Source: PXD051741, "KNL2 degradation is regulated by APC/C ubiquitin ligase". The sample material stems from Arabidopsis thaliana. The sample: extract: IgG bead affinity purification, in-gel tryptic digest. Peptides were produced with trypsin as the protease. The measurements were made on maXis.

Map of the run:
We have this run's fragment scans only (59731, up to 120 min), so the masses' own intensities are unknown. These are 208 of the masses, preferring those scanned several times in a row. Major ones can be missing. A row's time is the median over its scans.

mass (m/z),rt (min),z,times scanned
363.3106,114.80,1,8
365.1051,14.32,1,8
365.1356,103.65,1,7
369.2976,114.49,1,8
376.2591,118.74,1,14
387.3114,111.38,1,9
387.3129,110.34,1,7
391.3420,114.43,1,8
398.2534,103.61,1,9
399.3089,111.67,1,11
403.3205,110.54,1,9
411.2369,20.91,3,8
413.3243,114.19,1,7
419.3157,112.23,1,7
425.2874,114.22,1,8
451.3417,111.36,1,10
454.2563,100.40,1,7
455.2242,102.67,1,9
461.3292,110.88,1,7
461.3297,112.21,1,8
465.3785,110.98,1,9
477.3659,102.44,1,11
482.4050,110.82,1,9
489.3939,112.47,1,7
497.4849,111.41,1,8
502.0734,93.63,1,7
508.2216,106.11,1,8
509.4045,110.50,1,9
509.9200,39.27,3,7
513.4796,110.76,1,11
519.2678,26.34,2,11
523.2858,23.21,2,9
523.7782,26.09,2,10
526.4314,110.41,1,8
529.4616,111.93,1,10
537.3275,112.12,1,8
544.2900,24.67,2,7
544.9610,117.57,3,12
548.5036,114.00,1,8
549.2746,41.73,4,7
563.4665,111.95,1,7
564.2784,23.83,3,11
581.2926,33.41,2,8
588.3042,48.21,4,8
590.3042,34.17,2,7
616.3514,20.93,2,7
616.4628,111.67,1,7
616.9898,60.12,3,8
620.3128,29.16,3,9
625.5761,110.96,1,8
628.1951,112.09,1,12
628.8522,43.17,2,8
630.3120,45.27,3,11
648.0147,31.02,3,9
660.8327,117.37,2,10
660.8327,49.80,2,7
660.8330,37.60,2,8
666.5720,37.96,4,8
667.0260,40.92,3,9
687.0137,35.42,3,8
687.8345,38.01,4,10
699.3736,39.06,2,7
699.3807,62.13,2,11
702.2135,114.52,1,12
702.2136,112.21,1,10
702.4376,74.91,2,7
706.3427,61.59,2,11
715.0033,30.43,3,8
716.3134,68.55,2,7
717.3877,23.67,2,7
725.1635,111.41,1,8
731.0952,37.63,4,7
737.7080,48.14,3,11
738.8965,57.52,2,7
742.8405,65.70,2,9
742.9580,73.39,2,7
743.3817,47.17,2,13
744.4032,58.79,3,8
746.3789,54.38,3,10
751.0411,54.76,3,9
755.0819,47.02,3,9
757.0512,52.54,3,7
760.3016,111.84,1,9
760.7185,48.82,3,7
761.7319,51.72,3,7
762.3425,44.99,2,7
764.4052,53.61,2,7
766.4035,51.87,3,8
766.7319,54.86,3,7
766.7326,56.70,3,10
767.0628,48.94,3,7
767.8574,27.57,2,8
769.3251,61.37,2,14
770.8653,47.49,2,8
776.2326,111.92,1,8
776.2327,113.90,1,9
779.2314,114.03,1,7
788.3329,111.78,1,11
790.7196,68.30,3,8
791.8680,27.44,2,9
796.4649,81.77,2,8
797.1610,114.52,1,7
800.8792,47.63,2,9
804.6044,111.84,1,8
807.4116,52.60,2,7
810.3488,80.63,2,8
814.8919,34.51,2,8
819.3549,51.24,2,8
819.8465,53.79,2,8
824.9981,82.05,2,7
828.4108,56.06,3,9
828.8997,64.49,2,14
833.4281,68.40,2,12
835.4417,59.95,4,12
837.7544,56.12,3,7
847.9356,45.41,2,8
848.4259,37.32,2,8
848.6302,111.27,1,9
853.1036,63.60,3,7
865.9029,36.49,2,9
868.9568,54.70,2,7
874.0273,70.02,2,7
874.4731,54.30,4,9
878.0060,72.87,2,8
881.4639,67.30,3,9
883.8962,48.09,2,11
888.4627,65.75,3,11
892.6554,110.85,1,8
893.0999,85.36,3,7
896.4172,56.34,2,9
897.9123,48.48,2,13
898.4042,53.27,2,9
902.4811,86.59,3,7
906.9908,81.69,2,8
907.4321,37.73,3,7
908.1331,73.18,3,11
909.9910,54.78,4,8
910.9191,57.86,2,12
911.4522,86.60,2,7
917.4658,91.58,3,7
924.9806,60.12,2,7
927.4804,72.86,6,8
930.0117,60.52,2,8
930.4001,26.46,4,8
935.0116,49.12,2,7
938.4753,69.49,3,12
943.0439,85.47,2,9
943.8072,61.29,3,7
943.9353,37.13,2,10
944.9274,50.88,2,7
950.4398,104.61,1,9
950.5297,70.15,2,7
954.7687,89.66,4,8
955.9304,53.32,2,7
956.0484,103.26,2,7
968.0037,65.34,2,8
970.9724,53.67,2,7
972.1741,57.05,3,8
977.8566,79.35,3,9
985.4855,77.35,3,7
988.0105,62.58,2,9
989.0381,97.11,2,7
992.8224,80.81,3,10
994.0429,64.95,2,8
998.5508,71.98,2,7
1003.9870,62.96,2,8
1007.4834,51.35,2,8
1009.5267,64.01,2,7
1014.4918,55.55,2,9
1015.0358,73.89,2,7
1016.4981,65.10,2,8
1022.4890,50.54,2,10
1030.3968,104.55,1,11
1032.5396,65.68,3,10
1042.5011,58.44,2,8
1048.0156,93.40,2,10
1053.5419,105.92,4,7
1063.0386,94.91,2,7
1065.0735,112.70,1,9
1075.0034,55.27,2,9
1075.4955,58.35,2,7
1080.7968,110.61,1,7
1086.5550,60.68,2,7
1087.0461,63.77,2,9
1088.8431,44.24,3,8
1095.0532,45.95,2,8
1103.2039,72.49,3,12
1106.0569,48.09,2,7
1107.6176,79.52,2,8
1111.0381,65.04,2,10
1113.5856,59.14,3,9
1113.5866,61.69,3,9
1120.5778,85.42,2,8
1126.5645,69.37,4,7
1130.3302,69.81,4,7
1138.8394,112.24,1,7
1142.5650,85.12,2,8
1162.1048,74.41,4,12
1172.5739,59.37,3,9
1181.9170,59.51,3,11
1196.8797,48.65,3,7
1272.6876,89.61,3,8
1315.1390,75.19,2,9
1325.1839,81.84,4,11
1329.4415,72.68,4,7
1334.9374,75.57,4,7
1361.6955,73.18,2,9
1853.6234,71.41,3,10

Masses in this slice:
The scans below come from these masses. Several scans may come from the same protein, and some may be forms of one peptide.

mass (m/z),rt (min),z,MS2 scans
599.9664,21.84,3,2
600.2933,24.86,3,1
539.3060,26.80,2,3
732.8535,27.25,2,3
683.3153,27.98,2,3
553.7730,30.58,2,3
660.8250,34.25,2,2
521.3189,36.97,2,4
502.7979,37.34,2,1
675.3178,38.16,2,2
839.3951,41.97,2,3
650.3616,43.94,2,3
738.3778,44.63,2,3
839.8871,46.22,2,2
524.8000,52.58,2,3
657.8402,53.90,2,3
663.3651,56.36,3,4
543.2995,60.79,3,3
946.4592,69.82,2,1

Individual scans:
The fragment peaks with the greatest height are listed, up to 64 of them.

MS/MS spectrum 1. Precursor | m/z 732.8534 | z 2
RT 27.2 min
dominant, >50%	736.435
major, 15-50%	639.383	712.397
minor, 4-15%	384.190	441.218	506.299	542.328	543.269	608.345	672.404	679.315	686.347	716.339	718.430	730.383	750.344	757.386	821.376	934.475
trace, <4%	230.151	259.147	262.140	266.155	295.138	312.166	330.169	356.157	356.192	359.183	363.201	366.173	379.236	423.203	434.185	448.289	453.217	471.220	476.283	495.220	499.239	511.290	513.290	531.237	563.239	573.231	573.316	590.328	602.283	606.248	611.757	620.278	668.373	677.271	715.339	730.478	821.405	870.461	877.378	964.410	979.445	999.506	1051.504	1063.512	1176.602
Leading candidate: NSSLELAAM(+15.99)EQQK (very likely)
Peak annotations: 384.190 is b4-H2O; 531.237 is b5; 679.315 is y5; 686.347 is y6-CH4SO; 750.344 is y6; 757.386 is y7-CH4SO; 821.376 is y7; 934.475 is y8; 1063.512 is y9; 1176.602 is y10

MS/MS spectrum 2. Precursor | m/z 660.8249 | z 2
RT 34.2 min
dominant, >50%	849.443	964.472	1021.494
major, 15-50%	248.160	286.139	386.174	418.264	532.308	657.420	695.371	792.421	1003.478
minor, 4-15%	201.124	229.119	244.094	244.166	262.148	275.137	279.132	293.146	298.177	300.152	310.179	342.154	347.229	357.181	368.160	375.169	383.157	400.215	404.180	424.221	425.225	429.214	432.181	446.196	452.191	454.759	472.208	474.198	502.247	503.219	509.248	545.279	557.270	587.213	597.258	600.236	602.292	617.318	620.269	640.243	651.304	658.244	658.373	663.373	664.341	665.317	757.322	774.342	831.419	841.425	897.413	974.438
Leading candidate: ADLGDGPYNAVTK (near certain)
Peak annotations: 201.124 is internal VT; 229.119 is internal DL; 248.160 is y2; 286.139 is internal DLG; 300.152 is b3; 347.229 is y3; 357.181 is b4; 418.264 is y4; 425.225 is y8++; 472.208 is b5; 502.247 is y10-H2O++; 532.308 is y5; 695.371 is y6; 792.421 is y7; 849.443 is y8; 964.472 is y9; 1003.478 is y10-H2O; 1021.494 is y10

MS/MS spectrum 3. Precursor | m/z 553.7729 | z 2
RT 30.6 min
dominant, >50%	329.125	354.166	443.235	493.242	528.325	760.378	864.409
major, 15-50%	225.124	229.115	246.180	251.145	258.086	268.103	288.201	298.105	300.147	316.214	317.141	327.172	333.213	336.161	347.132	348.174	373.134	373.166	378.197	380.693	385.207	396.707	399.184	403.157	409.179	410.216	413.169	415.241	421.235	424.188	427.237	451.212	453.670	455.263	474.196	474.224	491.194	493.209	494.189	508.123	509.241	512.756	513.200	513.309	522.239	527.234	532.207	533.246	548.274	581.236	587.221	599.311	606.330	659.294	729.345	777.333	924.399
Leading candidate: EIEELC(+57.02)SVK (near certain)
Peak annotations: 225.124 is b2-H2O; 246.180 is y2; 333.213 is y3; 354.166 is b3-H2O; 493.242 is y4; 606.330 is y5; 864.409 is y7

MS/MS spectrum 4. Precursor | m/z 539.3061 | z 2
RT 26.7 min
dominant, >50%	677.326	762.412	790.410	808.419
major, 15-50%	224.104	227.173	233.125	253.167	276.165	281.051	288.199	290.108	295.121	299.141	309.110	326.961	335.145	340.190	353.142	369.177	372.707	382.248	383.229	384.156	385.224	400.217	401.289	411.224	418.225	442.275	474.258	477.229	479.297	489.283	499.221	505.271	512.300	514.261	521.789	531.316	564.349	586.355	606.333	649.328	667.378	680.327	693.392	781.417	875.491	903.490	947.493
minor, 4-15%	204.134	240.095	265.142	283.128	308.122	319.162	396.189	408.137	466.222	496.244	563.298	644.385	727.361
Leading candidate: LRDEYILR (near certain)
Peak annotations: 253.167 is b2-NH3; 288.199 is y2; 385.224 is b3; 401.289 is y3; 408.137 is internal DEY; 474.258 is y7-NH3++; 496.244 is b4-H2O; 514.261 is b4; 564.349 is y4; 649.328 is a5; 677.326 is b5; 693.392 is y5; 762.412 is a6; 790.410 is b6; 808.419 is y6; 903.490 is b7; 947.493 is y7-NH3

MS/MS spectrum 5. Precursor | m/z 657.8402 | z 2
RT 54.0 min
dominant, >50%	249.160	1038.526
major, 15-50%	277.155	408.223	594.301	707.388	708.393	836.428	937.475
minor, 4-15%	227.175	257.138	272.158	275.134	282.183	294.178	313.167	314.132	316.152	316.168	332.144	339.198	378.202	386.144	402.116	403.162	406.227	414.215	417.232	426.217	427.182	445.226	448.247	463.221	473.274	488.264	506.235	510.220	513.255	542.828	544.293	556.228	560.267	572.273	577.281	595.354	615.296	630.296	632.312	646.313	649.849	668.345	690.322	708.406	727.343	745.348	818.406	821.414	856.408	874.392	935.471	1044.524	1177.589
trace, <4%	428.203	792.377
Leading candidate: YITTELWNFK (near certain)
Peak annotations: 249.160 is a2; 277.155 is b2; 294.178 is y2; 314.132 is internal TTE-H2O; 332.144 is internal TTE; 378.202 is b3; 408.223 is y3; 414.215 is internal LWN; 445.226 is internal ITTE; 577.281 is y4-NH3; 594.301 is y4; 707.388 is y5; 836.428 is y6; 937.475 is y7; 1038.526 is y8

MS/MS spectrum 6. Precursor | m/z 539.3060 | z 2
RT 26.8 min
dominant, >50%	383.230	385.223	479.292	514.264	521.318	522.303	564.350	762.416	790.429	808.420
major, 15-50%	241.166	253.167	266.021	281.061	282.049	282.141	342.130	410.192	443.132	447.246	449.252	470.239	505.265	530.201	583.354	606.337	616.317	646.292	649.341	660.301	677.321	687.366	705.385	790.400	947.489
The same precursor as scan 4 and at about the same time. Shared peaks include scan 4's b3, b4, b5, b6, y4 and y6.
Leading candidate: LRDEYILR (near certain)
Peak annotations: 253.167 is b2-NH3; 385.223 is b3; 514.264 is b4; 564.350 is y4; 660.301 is b5-NH3; 677.321 is b5; 762.416 is a6; 790.400 is b6; 808.420 is y6; 947.489 is y7-NH3

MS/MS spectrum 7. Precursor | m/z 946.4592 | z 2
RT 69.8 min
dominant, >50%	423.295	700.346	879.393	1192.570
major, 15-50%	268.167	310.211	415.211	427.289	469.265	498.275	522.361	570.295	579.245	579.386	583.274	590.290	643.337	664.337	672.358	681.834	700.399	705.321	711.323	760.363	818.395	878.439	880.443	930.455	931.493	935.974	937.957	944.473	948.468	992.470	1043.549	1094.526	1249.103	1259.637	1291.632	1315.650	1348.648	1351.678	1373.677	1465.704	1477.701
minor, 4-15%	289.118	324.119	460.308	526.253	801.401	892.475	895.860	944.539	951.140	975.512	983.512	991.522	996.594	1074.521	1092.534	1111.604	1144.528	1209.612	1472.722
Leading candidate: ATLEEGVTC(+57.02)LLDQWEK (near certain)
Peak annotations: 268.167 is b3-H2O; 415.211 is b4; 526.253 is b5-H2O; 583.274 is b6-H2O; 590.290 is y4; 672.358 is a7; 700.346 is b7; 705.321 is y5; 801.401 is b8; 818.395 is y6; 931.493 is y7; 937.957 is prec-NH3++; 1074.521 is b10; 1192.570 is y9; 1291.632 is y10; 1348.648 is y11; 1477.701 is y12

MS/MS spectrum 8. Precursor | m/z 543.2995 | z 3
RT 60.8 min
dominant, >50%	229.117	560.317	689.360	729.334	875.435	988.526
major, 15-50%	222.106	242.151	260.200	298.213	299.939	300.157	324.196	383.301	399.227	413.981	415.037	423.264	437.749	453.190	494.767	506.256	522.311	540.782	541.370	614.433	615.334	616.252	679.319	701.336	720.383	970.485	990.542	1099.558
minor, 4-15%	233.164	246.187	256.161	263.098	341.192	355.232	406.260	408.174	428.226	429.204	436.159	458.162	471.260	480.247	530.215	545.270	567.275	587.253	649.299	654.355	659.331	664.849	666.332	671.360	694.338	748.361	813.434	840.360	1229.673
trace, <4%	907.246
Leading candidate: AVEVLQLWEHYLK (near certain)
Peak annotations: 260.200 is y2; 300.157 is b3; 355.232 is internal LQL; 399.227 is b4; 423.264 is y3; 453.190 is internal WEH; 494.767 is y7++; 560.317 is y4; 615.334 is y9++; 616.252 is internal WEHY; 671.360 is y5-H2O; 689.360 is y5; 720.383 is y11-H2O++; 875.435 is y6; 988.526 is y7; 1099.558 is y8-NH3; 1229.673 is y9

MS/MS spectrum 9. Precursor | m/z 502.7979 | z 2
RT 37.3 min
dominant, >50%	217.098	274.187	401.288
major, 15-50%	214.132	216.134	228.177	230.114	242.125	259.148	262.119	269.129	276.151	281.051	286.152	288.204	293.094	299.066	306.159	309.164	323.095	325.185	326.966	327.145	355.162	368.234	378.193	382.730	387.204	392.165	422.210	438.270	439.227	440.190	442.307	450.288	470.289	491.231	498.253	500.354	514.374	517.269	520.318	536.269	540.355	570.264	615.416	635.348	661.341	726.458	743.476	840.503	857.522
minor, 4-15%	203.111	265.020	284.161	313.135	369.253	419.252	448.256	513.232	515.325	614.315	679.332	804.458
Leading candidate: FNQTLILR (near certain)
Peak annotations: 262.119 is b2; 288.204 is y2; 401.288 is y3; 491.231 is b4; 514.374 is y4; 615.416 is y5; 726.458 is y6-NH3; 743.476 is y6; 840.503 is y7-NH3; 857.522 is y7

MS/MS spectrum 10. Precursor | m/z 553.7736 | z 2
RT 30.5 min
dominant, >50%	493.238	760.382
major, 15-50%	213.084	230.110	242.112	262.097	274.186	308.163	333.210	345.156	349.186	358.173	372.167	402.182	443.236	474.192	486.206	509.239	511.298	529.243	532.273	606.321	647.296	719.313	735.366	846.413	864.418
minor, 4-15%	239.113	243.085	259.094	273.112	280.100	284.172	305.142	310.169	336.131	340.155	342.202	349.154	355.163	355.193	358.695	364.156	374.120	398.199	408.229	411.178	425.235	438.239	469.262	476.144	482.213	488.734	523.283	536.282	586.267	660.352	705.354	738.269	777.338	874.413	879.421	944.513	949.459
The same precursor as scan 3 and at about the same time. The peaks in common include that scan's y3, y4, y5 and y7.
Leading candidate: EIEELC(+57.02)SVK (near certain)
Peak annotations: 333.210 is y3; 372.167 is b3; 493.238 is y4; 606.321 is y5; 735.366 is y6; 864.418 is y7

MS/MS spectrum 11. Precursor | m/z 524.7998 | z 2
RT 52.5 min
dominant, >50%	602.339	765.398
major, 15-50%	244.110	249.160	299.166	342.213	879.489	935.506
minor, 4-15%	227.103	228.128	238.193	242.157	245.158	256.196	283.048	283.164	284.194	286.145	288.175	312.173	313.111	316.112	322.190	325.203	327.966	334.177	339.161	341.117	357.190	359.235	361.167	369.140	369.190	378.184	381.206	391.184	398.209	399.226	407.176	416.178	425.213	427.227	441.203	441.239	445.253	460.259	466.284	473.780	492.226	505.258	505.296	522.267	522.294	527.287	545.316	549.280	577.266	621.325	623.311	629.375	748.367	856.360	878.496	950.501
Leading candidate: LGLYGWIAR (near certain)
Peak annotations: 256.196 is a3; 284.194 is b3; 342.213 is y3-NH3; 357.190 is internal GWI; 359.235 is y3; 545.316 is y4; 602.339 is y5; 748.367 is y6-NH3; 765.398 is y6; 878.496 is y7; 935.506 is y8

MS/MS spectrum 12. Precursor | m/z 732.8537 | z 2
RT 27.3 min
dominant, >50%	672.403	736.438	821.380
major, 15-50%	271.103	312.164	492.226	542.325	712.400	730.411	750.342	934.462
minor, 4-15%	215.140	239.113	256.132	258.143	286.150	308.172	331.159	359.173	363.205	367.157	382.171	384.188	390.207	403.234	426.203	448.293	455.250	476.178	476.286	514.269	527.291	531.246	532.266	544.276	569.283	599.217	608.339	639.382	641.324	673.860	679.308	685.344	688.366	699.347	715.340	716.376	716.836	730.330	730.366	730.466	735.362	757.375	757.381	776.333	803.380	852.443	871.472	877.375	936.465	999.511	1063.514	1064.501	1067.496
Same precursor as scan 1 and at about the same time. Shared peaks include that scan's b5, y5, y6, y7, y8 and y9.
Leading candidate: NSSLELAAM(+15.99)EQQK (near certain)
Peak annotations: 258.143 is y2-NH3; 271.103 is b3-H2O; 367.157 is y6-NH3++; 384.188 is b4-H2O; 403.234 is y3; 476.178 is internal AM(+15.99)EQ; 514.269 is y4-H2O; 531.246 is b5; 532.266 is y4; 679.308 is y5; 750.342 is y6; 757.381 is y7-CH4SO; 803.380 is y7-H2O; 821.380 is y7; 934.462 is y8; 999.511 is y9-CH4SO; 1063.514 is y9

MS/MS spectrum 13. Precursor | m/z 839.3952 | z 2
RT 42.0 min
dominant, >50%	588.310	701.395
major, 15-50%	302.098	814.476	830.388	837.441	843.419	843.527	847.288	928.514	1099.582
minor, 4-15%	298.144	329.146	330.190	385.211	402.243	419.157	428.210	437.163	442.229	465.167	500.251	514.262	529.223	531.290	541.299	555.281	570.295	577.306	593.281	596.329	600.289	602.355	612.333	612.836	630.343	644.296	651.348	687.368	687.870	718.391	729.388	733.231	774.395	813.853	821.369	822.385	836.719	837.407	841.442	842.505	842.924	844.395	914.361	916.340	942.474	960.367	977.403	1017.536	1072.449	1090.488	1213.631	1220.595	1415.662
Leading candidate: ADDYNGNNIIGENLR (near certain)
Peak annotations: 302.098 is b3; 402.243 is y3; 465.167 is b4; 514.262 is y4-NH3; 531.290 is y4; 541.299 is y10-H2O++; 570.295 is y5-H2O; 588.310 is y5; 701.395 is y6; 733.231 is b7-NH3; 814.476 is y7; 830.388 is prec-H2O++; 847.288 is b8-NH3; 928.514 is y8; 960.367 is b9-NH3; 977.403 is b9; 1090.488 is b10; 1099.582 is y10; 1213.631 is y11

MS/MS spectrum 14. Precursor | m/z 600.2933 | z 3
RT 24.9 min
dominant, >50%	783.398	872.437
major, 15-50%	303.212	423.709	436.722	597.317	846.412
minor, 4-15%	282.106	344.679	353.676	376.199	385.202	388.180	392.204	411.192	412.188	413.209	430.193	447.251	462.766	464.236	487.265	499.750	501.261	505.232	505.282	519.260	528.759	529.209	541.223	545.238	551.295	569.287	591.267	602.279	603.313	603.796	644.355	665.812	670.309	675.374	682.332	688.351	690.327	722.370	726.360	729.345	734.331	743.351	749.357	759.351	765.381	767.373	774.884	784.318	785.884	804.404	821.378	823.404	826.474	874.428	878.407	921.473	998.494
Leading candidate: DLLQHASGVGNSN(+0.98)SDKR (toss-up); or DLLQHASGVGN(+0.98)SNSDKR (long shot)
The site of the modification is ambiguous.
Peak annotations for the leading candidate: 303.212 is y2; 411.192 is y7++; 487.265 is y4-H2O; 505.282 is y4; 602.279 is y5-H2O; 729.345 is y14++; 765.381 is b7; 785.884 is y15++; 804.404 is b8-H2O; 821.378 is y7; 878.407 is y8; 921.473 is b9

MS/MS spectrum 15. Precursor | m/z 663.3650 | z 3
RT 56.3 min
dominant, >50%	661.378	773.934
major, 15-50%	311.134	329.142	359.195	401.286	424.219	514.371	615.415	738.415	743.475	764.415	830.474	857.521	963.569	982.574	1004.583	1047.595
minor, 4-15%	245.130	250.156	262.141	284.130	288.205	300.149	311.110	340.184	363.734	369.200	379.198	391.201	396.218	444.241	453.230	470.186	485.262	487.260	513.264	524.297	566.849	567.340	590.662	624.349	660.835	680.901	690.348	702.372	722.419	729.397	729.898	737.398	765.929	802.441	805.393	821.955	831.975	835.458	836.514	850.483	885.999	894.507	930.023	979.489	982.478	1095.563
Compared with scan 9, the neutral mass is about 983.49 Da heavier. The peaks in common include that scan's y2, y3, y4, y5, y6 and y7.
Leading candidate: EAQLADLDKFNQTLILR (near certain)
Peak annotations: 288.205 is y2; 311.134 is b3-H2O; 329.142 is b3; 363.734 is y6-NH3++; 401.286 is y3; 424.219 is b4-H2O; 513.264 is b5; 514.371 is y4; 566.849 is y9++; 615.415 is y5; 624.349 is y10++; 680.901 is y11++; 729.397 is y12-H2O++; 729.898 is y12-NH3++; 738.415 is y12++; 743.475 is y6; 773.934 is y13++; 821.955 is y14-NH3++; 830.474 is y14++; 857.521 is y7; 885.999 is y15-NH3++; 894.507 is y15++; 930.023 is y16++; 1004.583 is y8

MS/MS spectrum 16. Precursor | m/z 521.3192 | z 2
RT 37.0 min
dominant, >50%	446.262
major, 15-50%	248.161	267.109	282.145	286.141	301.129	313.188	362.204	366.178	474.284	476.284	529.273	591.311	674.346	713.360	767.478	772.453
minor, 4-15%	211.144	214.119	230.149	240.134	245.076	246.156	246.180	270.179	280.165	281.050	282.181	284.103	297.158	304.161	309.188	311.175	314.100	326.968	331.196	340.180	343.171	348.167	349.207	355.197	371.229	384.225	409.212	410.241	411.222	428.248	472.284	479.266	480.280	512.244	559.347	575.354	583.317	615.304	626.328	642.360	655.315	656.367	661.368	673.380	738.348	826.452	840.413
Leading candidate: GIVVNIPTTK (near certain)
Peak annotations: 230.149 is y2-H2O; 248.161 is y2; 270.179 is b3; 313.188 is internal VVN; 331.196 is y3-H2O; 349.207 is y3; 428.248 is y4-H2O; 446.262 is y4; 559.347 is y5; 656.367 is y6-NH3; 673.380 is y6; 772.453 is y7

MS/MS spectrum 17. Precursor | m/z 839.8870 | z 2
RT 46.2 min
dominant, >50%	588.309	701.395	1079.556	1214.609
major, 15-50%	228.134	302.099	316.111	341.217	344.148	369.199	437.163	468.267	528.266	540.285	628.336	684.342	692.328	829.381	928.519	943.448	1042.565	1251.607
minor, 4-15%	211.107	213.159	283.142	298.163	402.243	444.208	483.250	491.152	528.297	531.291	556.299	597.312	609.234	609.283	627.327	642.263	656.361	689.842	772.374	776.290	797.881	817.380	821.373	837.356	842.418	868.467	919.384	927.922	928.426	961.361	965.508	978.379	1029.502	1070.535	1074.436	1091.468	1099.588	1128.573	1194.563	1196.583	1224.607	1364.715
Relative to scan 13, this peptide measures about 0.98 Da heavier. Recurring here: that scan's b3, y3, y4, y5, y6, y8 and y10. Moved by the same mass: that scan's b9 to 978.379, b10 to 1091.468, y11 to 1214.609.
Leading candidate: ADDYN(+0.98)GNNIIGENLR (near certain)
Peak annotations: 302.099 is b3; 341.217 is internal NII; 402.243 is y3; 531.291 is y4; 588.309 is y5; 701.395 is y6; 928.519 is y8; 961.361 is b9-NH3; 978.379 is b9; 1042.565 is y9; 1074.436 is b10-NH3; 1091.468 is b10; 1099.588 is y10; 1214.609 is y11

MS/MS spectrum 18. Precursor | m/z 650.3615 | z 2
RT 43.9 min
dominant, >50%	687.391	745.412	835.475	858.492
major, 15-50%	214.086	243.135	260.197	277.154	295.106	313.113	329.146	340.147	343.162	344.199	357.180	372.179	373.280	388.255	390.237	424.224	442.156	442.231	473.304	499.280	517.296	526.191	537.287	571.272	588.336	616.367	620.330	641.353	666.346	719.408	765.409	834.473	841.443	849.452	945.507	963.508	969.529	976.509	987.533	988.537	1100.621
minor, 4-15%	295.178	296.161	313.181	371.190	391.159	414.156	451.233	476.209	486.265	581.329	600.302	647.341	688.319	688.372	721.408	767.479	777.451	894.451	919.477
Leading candidate: QAIELEVEQLK (near certain)
Peak annotations: 260.197 is y2; 295.178 is b3-H2O; 296.161 is b3-NH3; 357.180 is internal VEQ; 371.190 is internal EQL; 372.179 is internal ELE; 388.255 is y3; 424.224 is b4-H2O; 442.231 is b4; 517.296 is y4; 616.367 is y5; 641.353 is prec-H2O++; 666.346 is b6-H2O; 745.412 is y6; 765.409 is b7-H2O; 858.492 is y7; 894.451 is b8-H2O; 969.529 is y8-H2O; 987.533 is y8; 1100.621 is y9

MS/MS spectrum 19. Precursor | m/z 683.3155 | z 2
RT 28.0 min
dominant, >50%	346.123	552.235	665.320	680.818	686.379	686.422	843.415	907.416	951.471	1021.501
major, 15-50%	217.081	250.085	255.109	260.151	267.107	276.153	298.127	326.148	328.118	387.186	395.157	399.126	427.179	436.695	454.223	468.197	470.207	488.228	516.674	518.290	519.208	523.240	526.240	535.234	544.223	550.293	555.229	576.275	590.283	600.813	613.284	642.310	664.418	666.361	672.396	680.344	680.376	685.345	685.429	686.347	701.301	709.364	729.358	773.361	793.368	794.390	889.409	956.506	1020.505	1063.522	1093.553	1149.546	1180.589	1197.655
Leading candidate: SEELNQLM(+15.99)EEK (near certain)
Peak annotations: 217.081 is b2; 276.153 is y2; 328.118 is b3-H2O; 346.123 is b3; 387.186 is y3-H2O; 519.208 is internal LM(+15.99)EE; 552.235 is y4; 665.320 is y5; 701.301 is b6; 793.368 is y6; 843.415 is y7-CH4SO; 889.409 is y7-H2O; 907.416 is y7; 956.506 is y8-CH4SO; 1020.505 is y8; 1149.546 is y9

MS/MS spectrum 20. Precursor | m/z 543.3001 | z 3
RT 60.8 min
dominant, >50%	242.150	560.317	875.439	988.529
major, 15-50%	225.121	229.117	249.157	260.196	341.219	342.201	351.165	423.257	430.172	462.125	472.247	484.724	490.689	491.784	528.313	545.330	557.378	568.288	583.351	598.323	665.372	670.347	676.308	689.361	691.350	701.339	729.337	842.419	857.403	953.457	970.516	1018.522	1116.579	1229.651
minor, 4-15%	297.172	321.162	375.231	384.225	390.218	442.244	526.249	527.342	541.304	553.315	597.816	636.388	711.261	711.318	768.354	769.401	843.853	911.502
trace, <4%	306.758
Same precursor as scan 8 and at about the same time. The peaks in common include scan 8's y2, y3, y4, y5, y6, y7 and y9.
Leading candidate: AVEVLQLWEHYLK (near certain)
Peak annotations: 260.196 is y2; 341.219 is internal VLQ; 342.201 is internal EVL; 423.257 is y3; 430.172 is internal EHY; 560.317 is y4; 689.361 is y5; 875.439 is y6; 970.516 is y7-H2O; 988.529 is y7; 1116.579 is y8; 1229.651 is y9

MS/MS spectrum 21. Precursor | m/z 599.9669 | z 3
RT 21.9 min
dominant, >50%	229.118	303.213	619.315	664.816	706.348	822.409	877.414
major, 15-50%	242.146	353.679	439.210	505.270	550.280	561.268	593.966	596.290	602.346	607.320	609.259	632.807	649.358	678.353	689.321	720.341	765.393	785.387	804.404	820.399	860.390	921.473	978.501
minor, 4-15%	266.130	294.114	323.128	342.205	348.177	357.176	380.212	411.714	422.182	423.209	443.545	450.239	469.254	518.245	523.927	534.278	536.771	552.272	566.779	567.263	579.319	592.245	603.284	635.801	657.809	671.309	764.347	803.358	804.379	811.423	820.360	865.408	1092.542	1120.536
Leading candidate: DLLQHASGVGNSNSDKR (near certain)
Peak annotations: 229.118 is b2; 303.213 is y2; 342.205 is b3; 353.679 is y6++; 411.714 is b8++; 439.210 is y8++; 505.270 is y4; 523.927 is y15+++; 593.966 is prec-H2O+++; 596.290 is y12++; 607.320 is b5; 619.315 is y5; 664.816 is y13++; 678.353 is b6; 689.321 is y6-NH3; 706.348 is y6; 720.341 is y14-NH3++; 765.393 is b7; 785.387 is y15++; 803.358 is y7-NH3; 804.404 is b8-H2O; 820.399 is y7; 822.409 is b8; 860.390 is y8-NH3; 877.414 is y8; 921.473 is b9; 978.501 is b10; 1092.542 is b11; 1120.536 is y11

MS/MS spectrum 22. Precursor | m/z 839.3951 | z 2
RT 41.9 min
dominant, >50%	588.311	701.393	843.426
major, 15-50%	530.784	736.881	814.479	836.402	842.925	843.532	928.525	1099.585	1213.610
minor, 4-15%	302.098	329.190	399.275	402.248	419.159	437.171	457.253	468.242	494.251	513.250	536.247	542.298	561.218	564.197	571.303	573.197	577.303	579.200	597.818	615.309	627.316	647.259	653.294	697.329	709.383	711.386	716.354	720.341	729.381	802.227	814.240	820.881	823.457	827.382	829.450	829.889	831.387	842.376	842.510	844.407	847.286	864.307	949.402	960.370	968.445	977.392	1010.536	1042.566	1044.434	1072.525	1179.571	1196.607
The same precursor as scan 13 and at about the same time. Recurring here: that scan's b9, y3, y5, y6, y7, y8, y10 and y11.
Leading candidate: ADDYNGNNIIGENLR (near certain)
Peak annotations: 302.098 is b3; 402.248 is y3; 579.200 is b5; 588.311 is y5; 701.393 is y6; 814.479 is y7; 847.286 is b8-NH3; 864.307 is b8; 928.525 is y8; 949.402 is a9; 960.370 is b9-NH3; 977.392 is b9; 1042.566 is y9; 1099.585 is y10; 1196.607 is y11-NH3; 1213.610 is y11

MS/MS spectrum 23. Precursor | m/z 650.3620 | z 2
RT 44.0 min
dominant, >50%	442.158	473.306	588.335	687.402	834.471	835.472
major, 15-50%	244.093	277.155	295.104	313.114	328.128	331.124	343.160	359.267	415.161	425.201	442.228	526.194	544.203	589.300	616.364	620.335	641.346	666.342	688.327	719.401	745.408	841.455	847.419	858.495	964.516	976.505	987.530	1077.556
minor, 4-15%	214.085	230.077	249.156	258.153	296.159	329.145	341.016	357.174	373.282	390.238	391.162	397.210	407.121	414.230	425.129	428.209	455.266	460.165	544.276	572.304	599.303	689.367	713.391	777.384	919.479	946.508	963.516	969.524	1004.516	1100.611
The same precursor as scan 18 and at about the same time. Recurring here: scan 18's b4, y5, y6, y7, y8 and y9.
Leading candidate: QAIELEVEQLK (near certain)
Peak annotations: 296.159 is b3-NH3; 414.230 is a4; 425.201 is b4-NH3; 442.228 is b4; 616.364 is y5; 641.346 is prec-H2O++; 666.342 is b6-H2O; 745.408 is y6; 841.455 is y7-NH3; 858.495 is y7; 969.524 is y8-H2O; 987.530 is y8; 1100.611 is y9

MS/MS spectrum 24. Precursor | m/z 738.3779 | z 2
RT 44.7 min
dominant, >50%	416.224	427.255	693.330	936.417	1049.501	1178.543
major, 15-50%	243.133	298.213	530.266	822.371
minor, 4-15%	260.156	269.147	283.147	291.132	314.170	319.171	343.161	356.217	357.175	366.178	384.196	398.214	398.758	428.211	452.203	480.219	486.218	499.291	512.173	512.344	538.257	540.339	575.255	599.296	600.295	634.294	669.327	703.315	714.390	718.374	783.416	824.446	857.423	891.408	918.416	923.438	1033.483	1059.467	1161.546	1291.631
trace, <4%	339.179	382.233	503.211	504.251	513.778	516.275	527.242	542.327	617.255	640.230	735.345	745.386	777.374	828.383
Leading candidate: ALLEINEYNPSGR (near certain)
Peak annotations: 243.133 is internal LE; 298.213 is b3; 319.171 is y3; 356.217 is internal LLE; 357.175 is internal EIN; 398.214 is y4-H2O; 416.224 is y4; 427.255 is b4; 486.218 is internal EINE; 512.344 is a5; 530.266 is y5; 540.339 is b5; 693.330 is y6; 783.416 is b7; 822.371 is y7; 918.416 is y8-H2O; 936.417 is y8; 1049.501 is y9; 1178.543 is y10; 1291.631 is y11

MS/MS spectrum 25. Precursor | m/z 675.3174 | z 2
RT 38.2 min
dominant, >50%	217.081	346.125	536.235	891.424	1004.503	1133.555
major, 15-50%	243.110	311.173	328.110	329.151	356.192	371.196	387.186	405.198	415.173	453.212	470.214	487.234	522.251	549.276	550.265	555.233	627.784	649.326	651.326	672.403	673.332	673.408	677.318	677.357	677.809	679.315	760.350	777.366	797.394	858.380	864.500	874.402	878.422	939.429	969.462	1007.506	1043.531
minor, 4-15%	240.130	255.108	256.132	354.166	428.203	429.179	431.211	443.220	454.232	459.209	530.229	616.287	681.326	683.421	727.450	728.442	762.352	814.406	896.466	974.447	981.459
Against scan 19, this peptide measures about 16.00 Da lighter. Recurring here: that scan's b2 and b3. Moved by the same mass: that scan's y4 to 536.235, y5 to 649.326, y6 to 777.366, y7 to 891.424, y8 to 1004.503.
Leading candidate: SEELNQLMEEK (near certain)
Peak annotations: 217.081 is b2; 243.110 is internal NQ; 328.110 is b3-H2O; 346.125 is b3; 356.192 is internal LNQ; 387.186 is y3-H2O; 405.198 is y3; 431.211 is a4; 459.209 is b4; 487.234 is internal NQLM; 536.235 is y4; 555.233 is b5-H2O; 649.326 is y5; 760.350 is y6-NH3; 777.366 is y6; 814.406 is b7; 874.402 is y7-NH3; 891.424 is y7; 1004.503 is y8; 1133.555 is y9

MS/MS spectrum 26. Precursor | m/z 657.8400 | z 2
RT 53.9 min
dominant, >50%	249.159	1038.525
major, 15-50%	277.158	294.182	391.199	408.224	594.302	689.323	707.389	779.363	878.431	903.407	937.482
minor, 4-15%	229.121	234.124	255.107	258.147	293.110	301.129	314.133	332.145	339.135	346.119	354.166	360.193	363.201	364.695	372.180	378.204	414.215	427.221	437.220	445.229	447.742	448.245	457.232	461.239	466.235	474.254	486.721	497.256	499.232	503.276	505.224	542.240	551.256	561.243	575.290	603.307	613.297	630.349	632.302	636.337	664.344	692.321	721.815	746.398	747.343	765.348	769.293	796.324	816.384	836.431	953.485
The same precursor as scan 5 and at about the same time. Recurring here: that scan's b3, y2, y3, y4, y5, y6, y7 and y8.
Leading candidate: YITTELWNFK (near certain)
Peak annotations: 249.159 is a2; 277.158 is b2; 294.182 is y2; 301.129 is internal WN; 314.133 is internal TTE-H2O; 332.145 is internal TTE; 360.193 is b3-H2O; 378.204 is b3; 391.199 is y3-NH3; 408.224 is y3; 414.215 is internal LWN; 445.229 is internal ITTE; 461.239 is b4-H2O; 594.302 is y4; 707.389 is y5; 836.431 is y6; 937.482 is y7; 1038.525 is y8

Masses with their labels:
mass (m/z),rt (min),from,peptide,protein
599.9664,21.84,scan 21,DLLQHASGVGNSNSDKR,IDN2
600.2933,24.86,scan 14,DLLQHASGVGNSN(+0.98)SDKR (site uncertain),IDN2
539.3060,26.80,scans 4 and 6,LRDEYILR,IDN2
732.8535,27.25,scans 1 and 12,NSSLELAAM(+15.99)EQQK,IDN2
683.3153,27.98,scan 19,SEELNQLM(+15.99)EEK,IDN2
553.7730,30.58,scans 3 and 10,EIEELC(+57.02)SVK,IDN2
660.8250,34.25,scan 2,ADLGDGPYNAVTK,IDN2
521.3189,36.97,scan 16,GIVVNIPTTK,IDN2
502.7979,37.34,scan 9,FNQTLILR,IDN2
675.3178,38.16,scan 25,SEELNQLMEEK,IDN2
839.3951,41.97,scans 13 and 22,ADDYNGNNIIGENLR,IDN2
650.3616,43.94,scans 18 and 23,QAIELEVEQLK,IDN2
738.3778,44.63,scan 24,ALLEINEYNPSGR,IDN2 (or a close relative)
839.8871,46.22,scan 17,ADDYN(+0.98)GNNIIGENLR,IDN2
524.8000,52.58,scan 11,LGLYGWIAR,IDN2
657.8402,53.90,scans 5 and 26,YITTELWNFK,IDN2
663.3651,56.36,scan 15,EAQLADLDKFNQTLILR,IDN2
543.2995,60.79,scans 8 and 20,AVEVLQLWEHYLK,IDN2
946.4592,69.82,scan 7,ATLEEGVTC(+57.02)LLDQWEK,IDN2

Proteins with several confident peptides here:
- Scans 1, 2, 3, 4, 5, 6, 7, 8, 9, 10, 11, 12, 13, 14, 15, 16, 17, 18, 19, 20, 21, 22, 23, 24, 25 and 26: 16 peptides of Protein INVOLVED IN DE NOVO 2 (IDN2, Q8VZ79). These scans cover residues 63-79, 133-142, 156-163, 222-245, 284-303, 378-390, 424-434, 466-482, 538-550, 584-619 and 624-639 of its 647 residues. 1 of the peptides could also come from a close relative.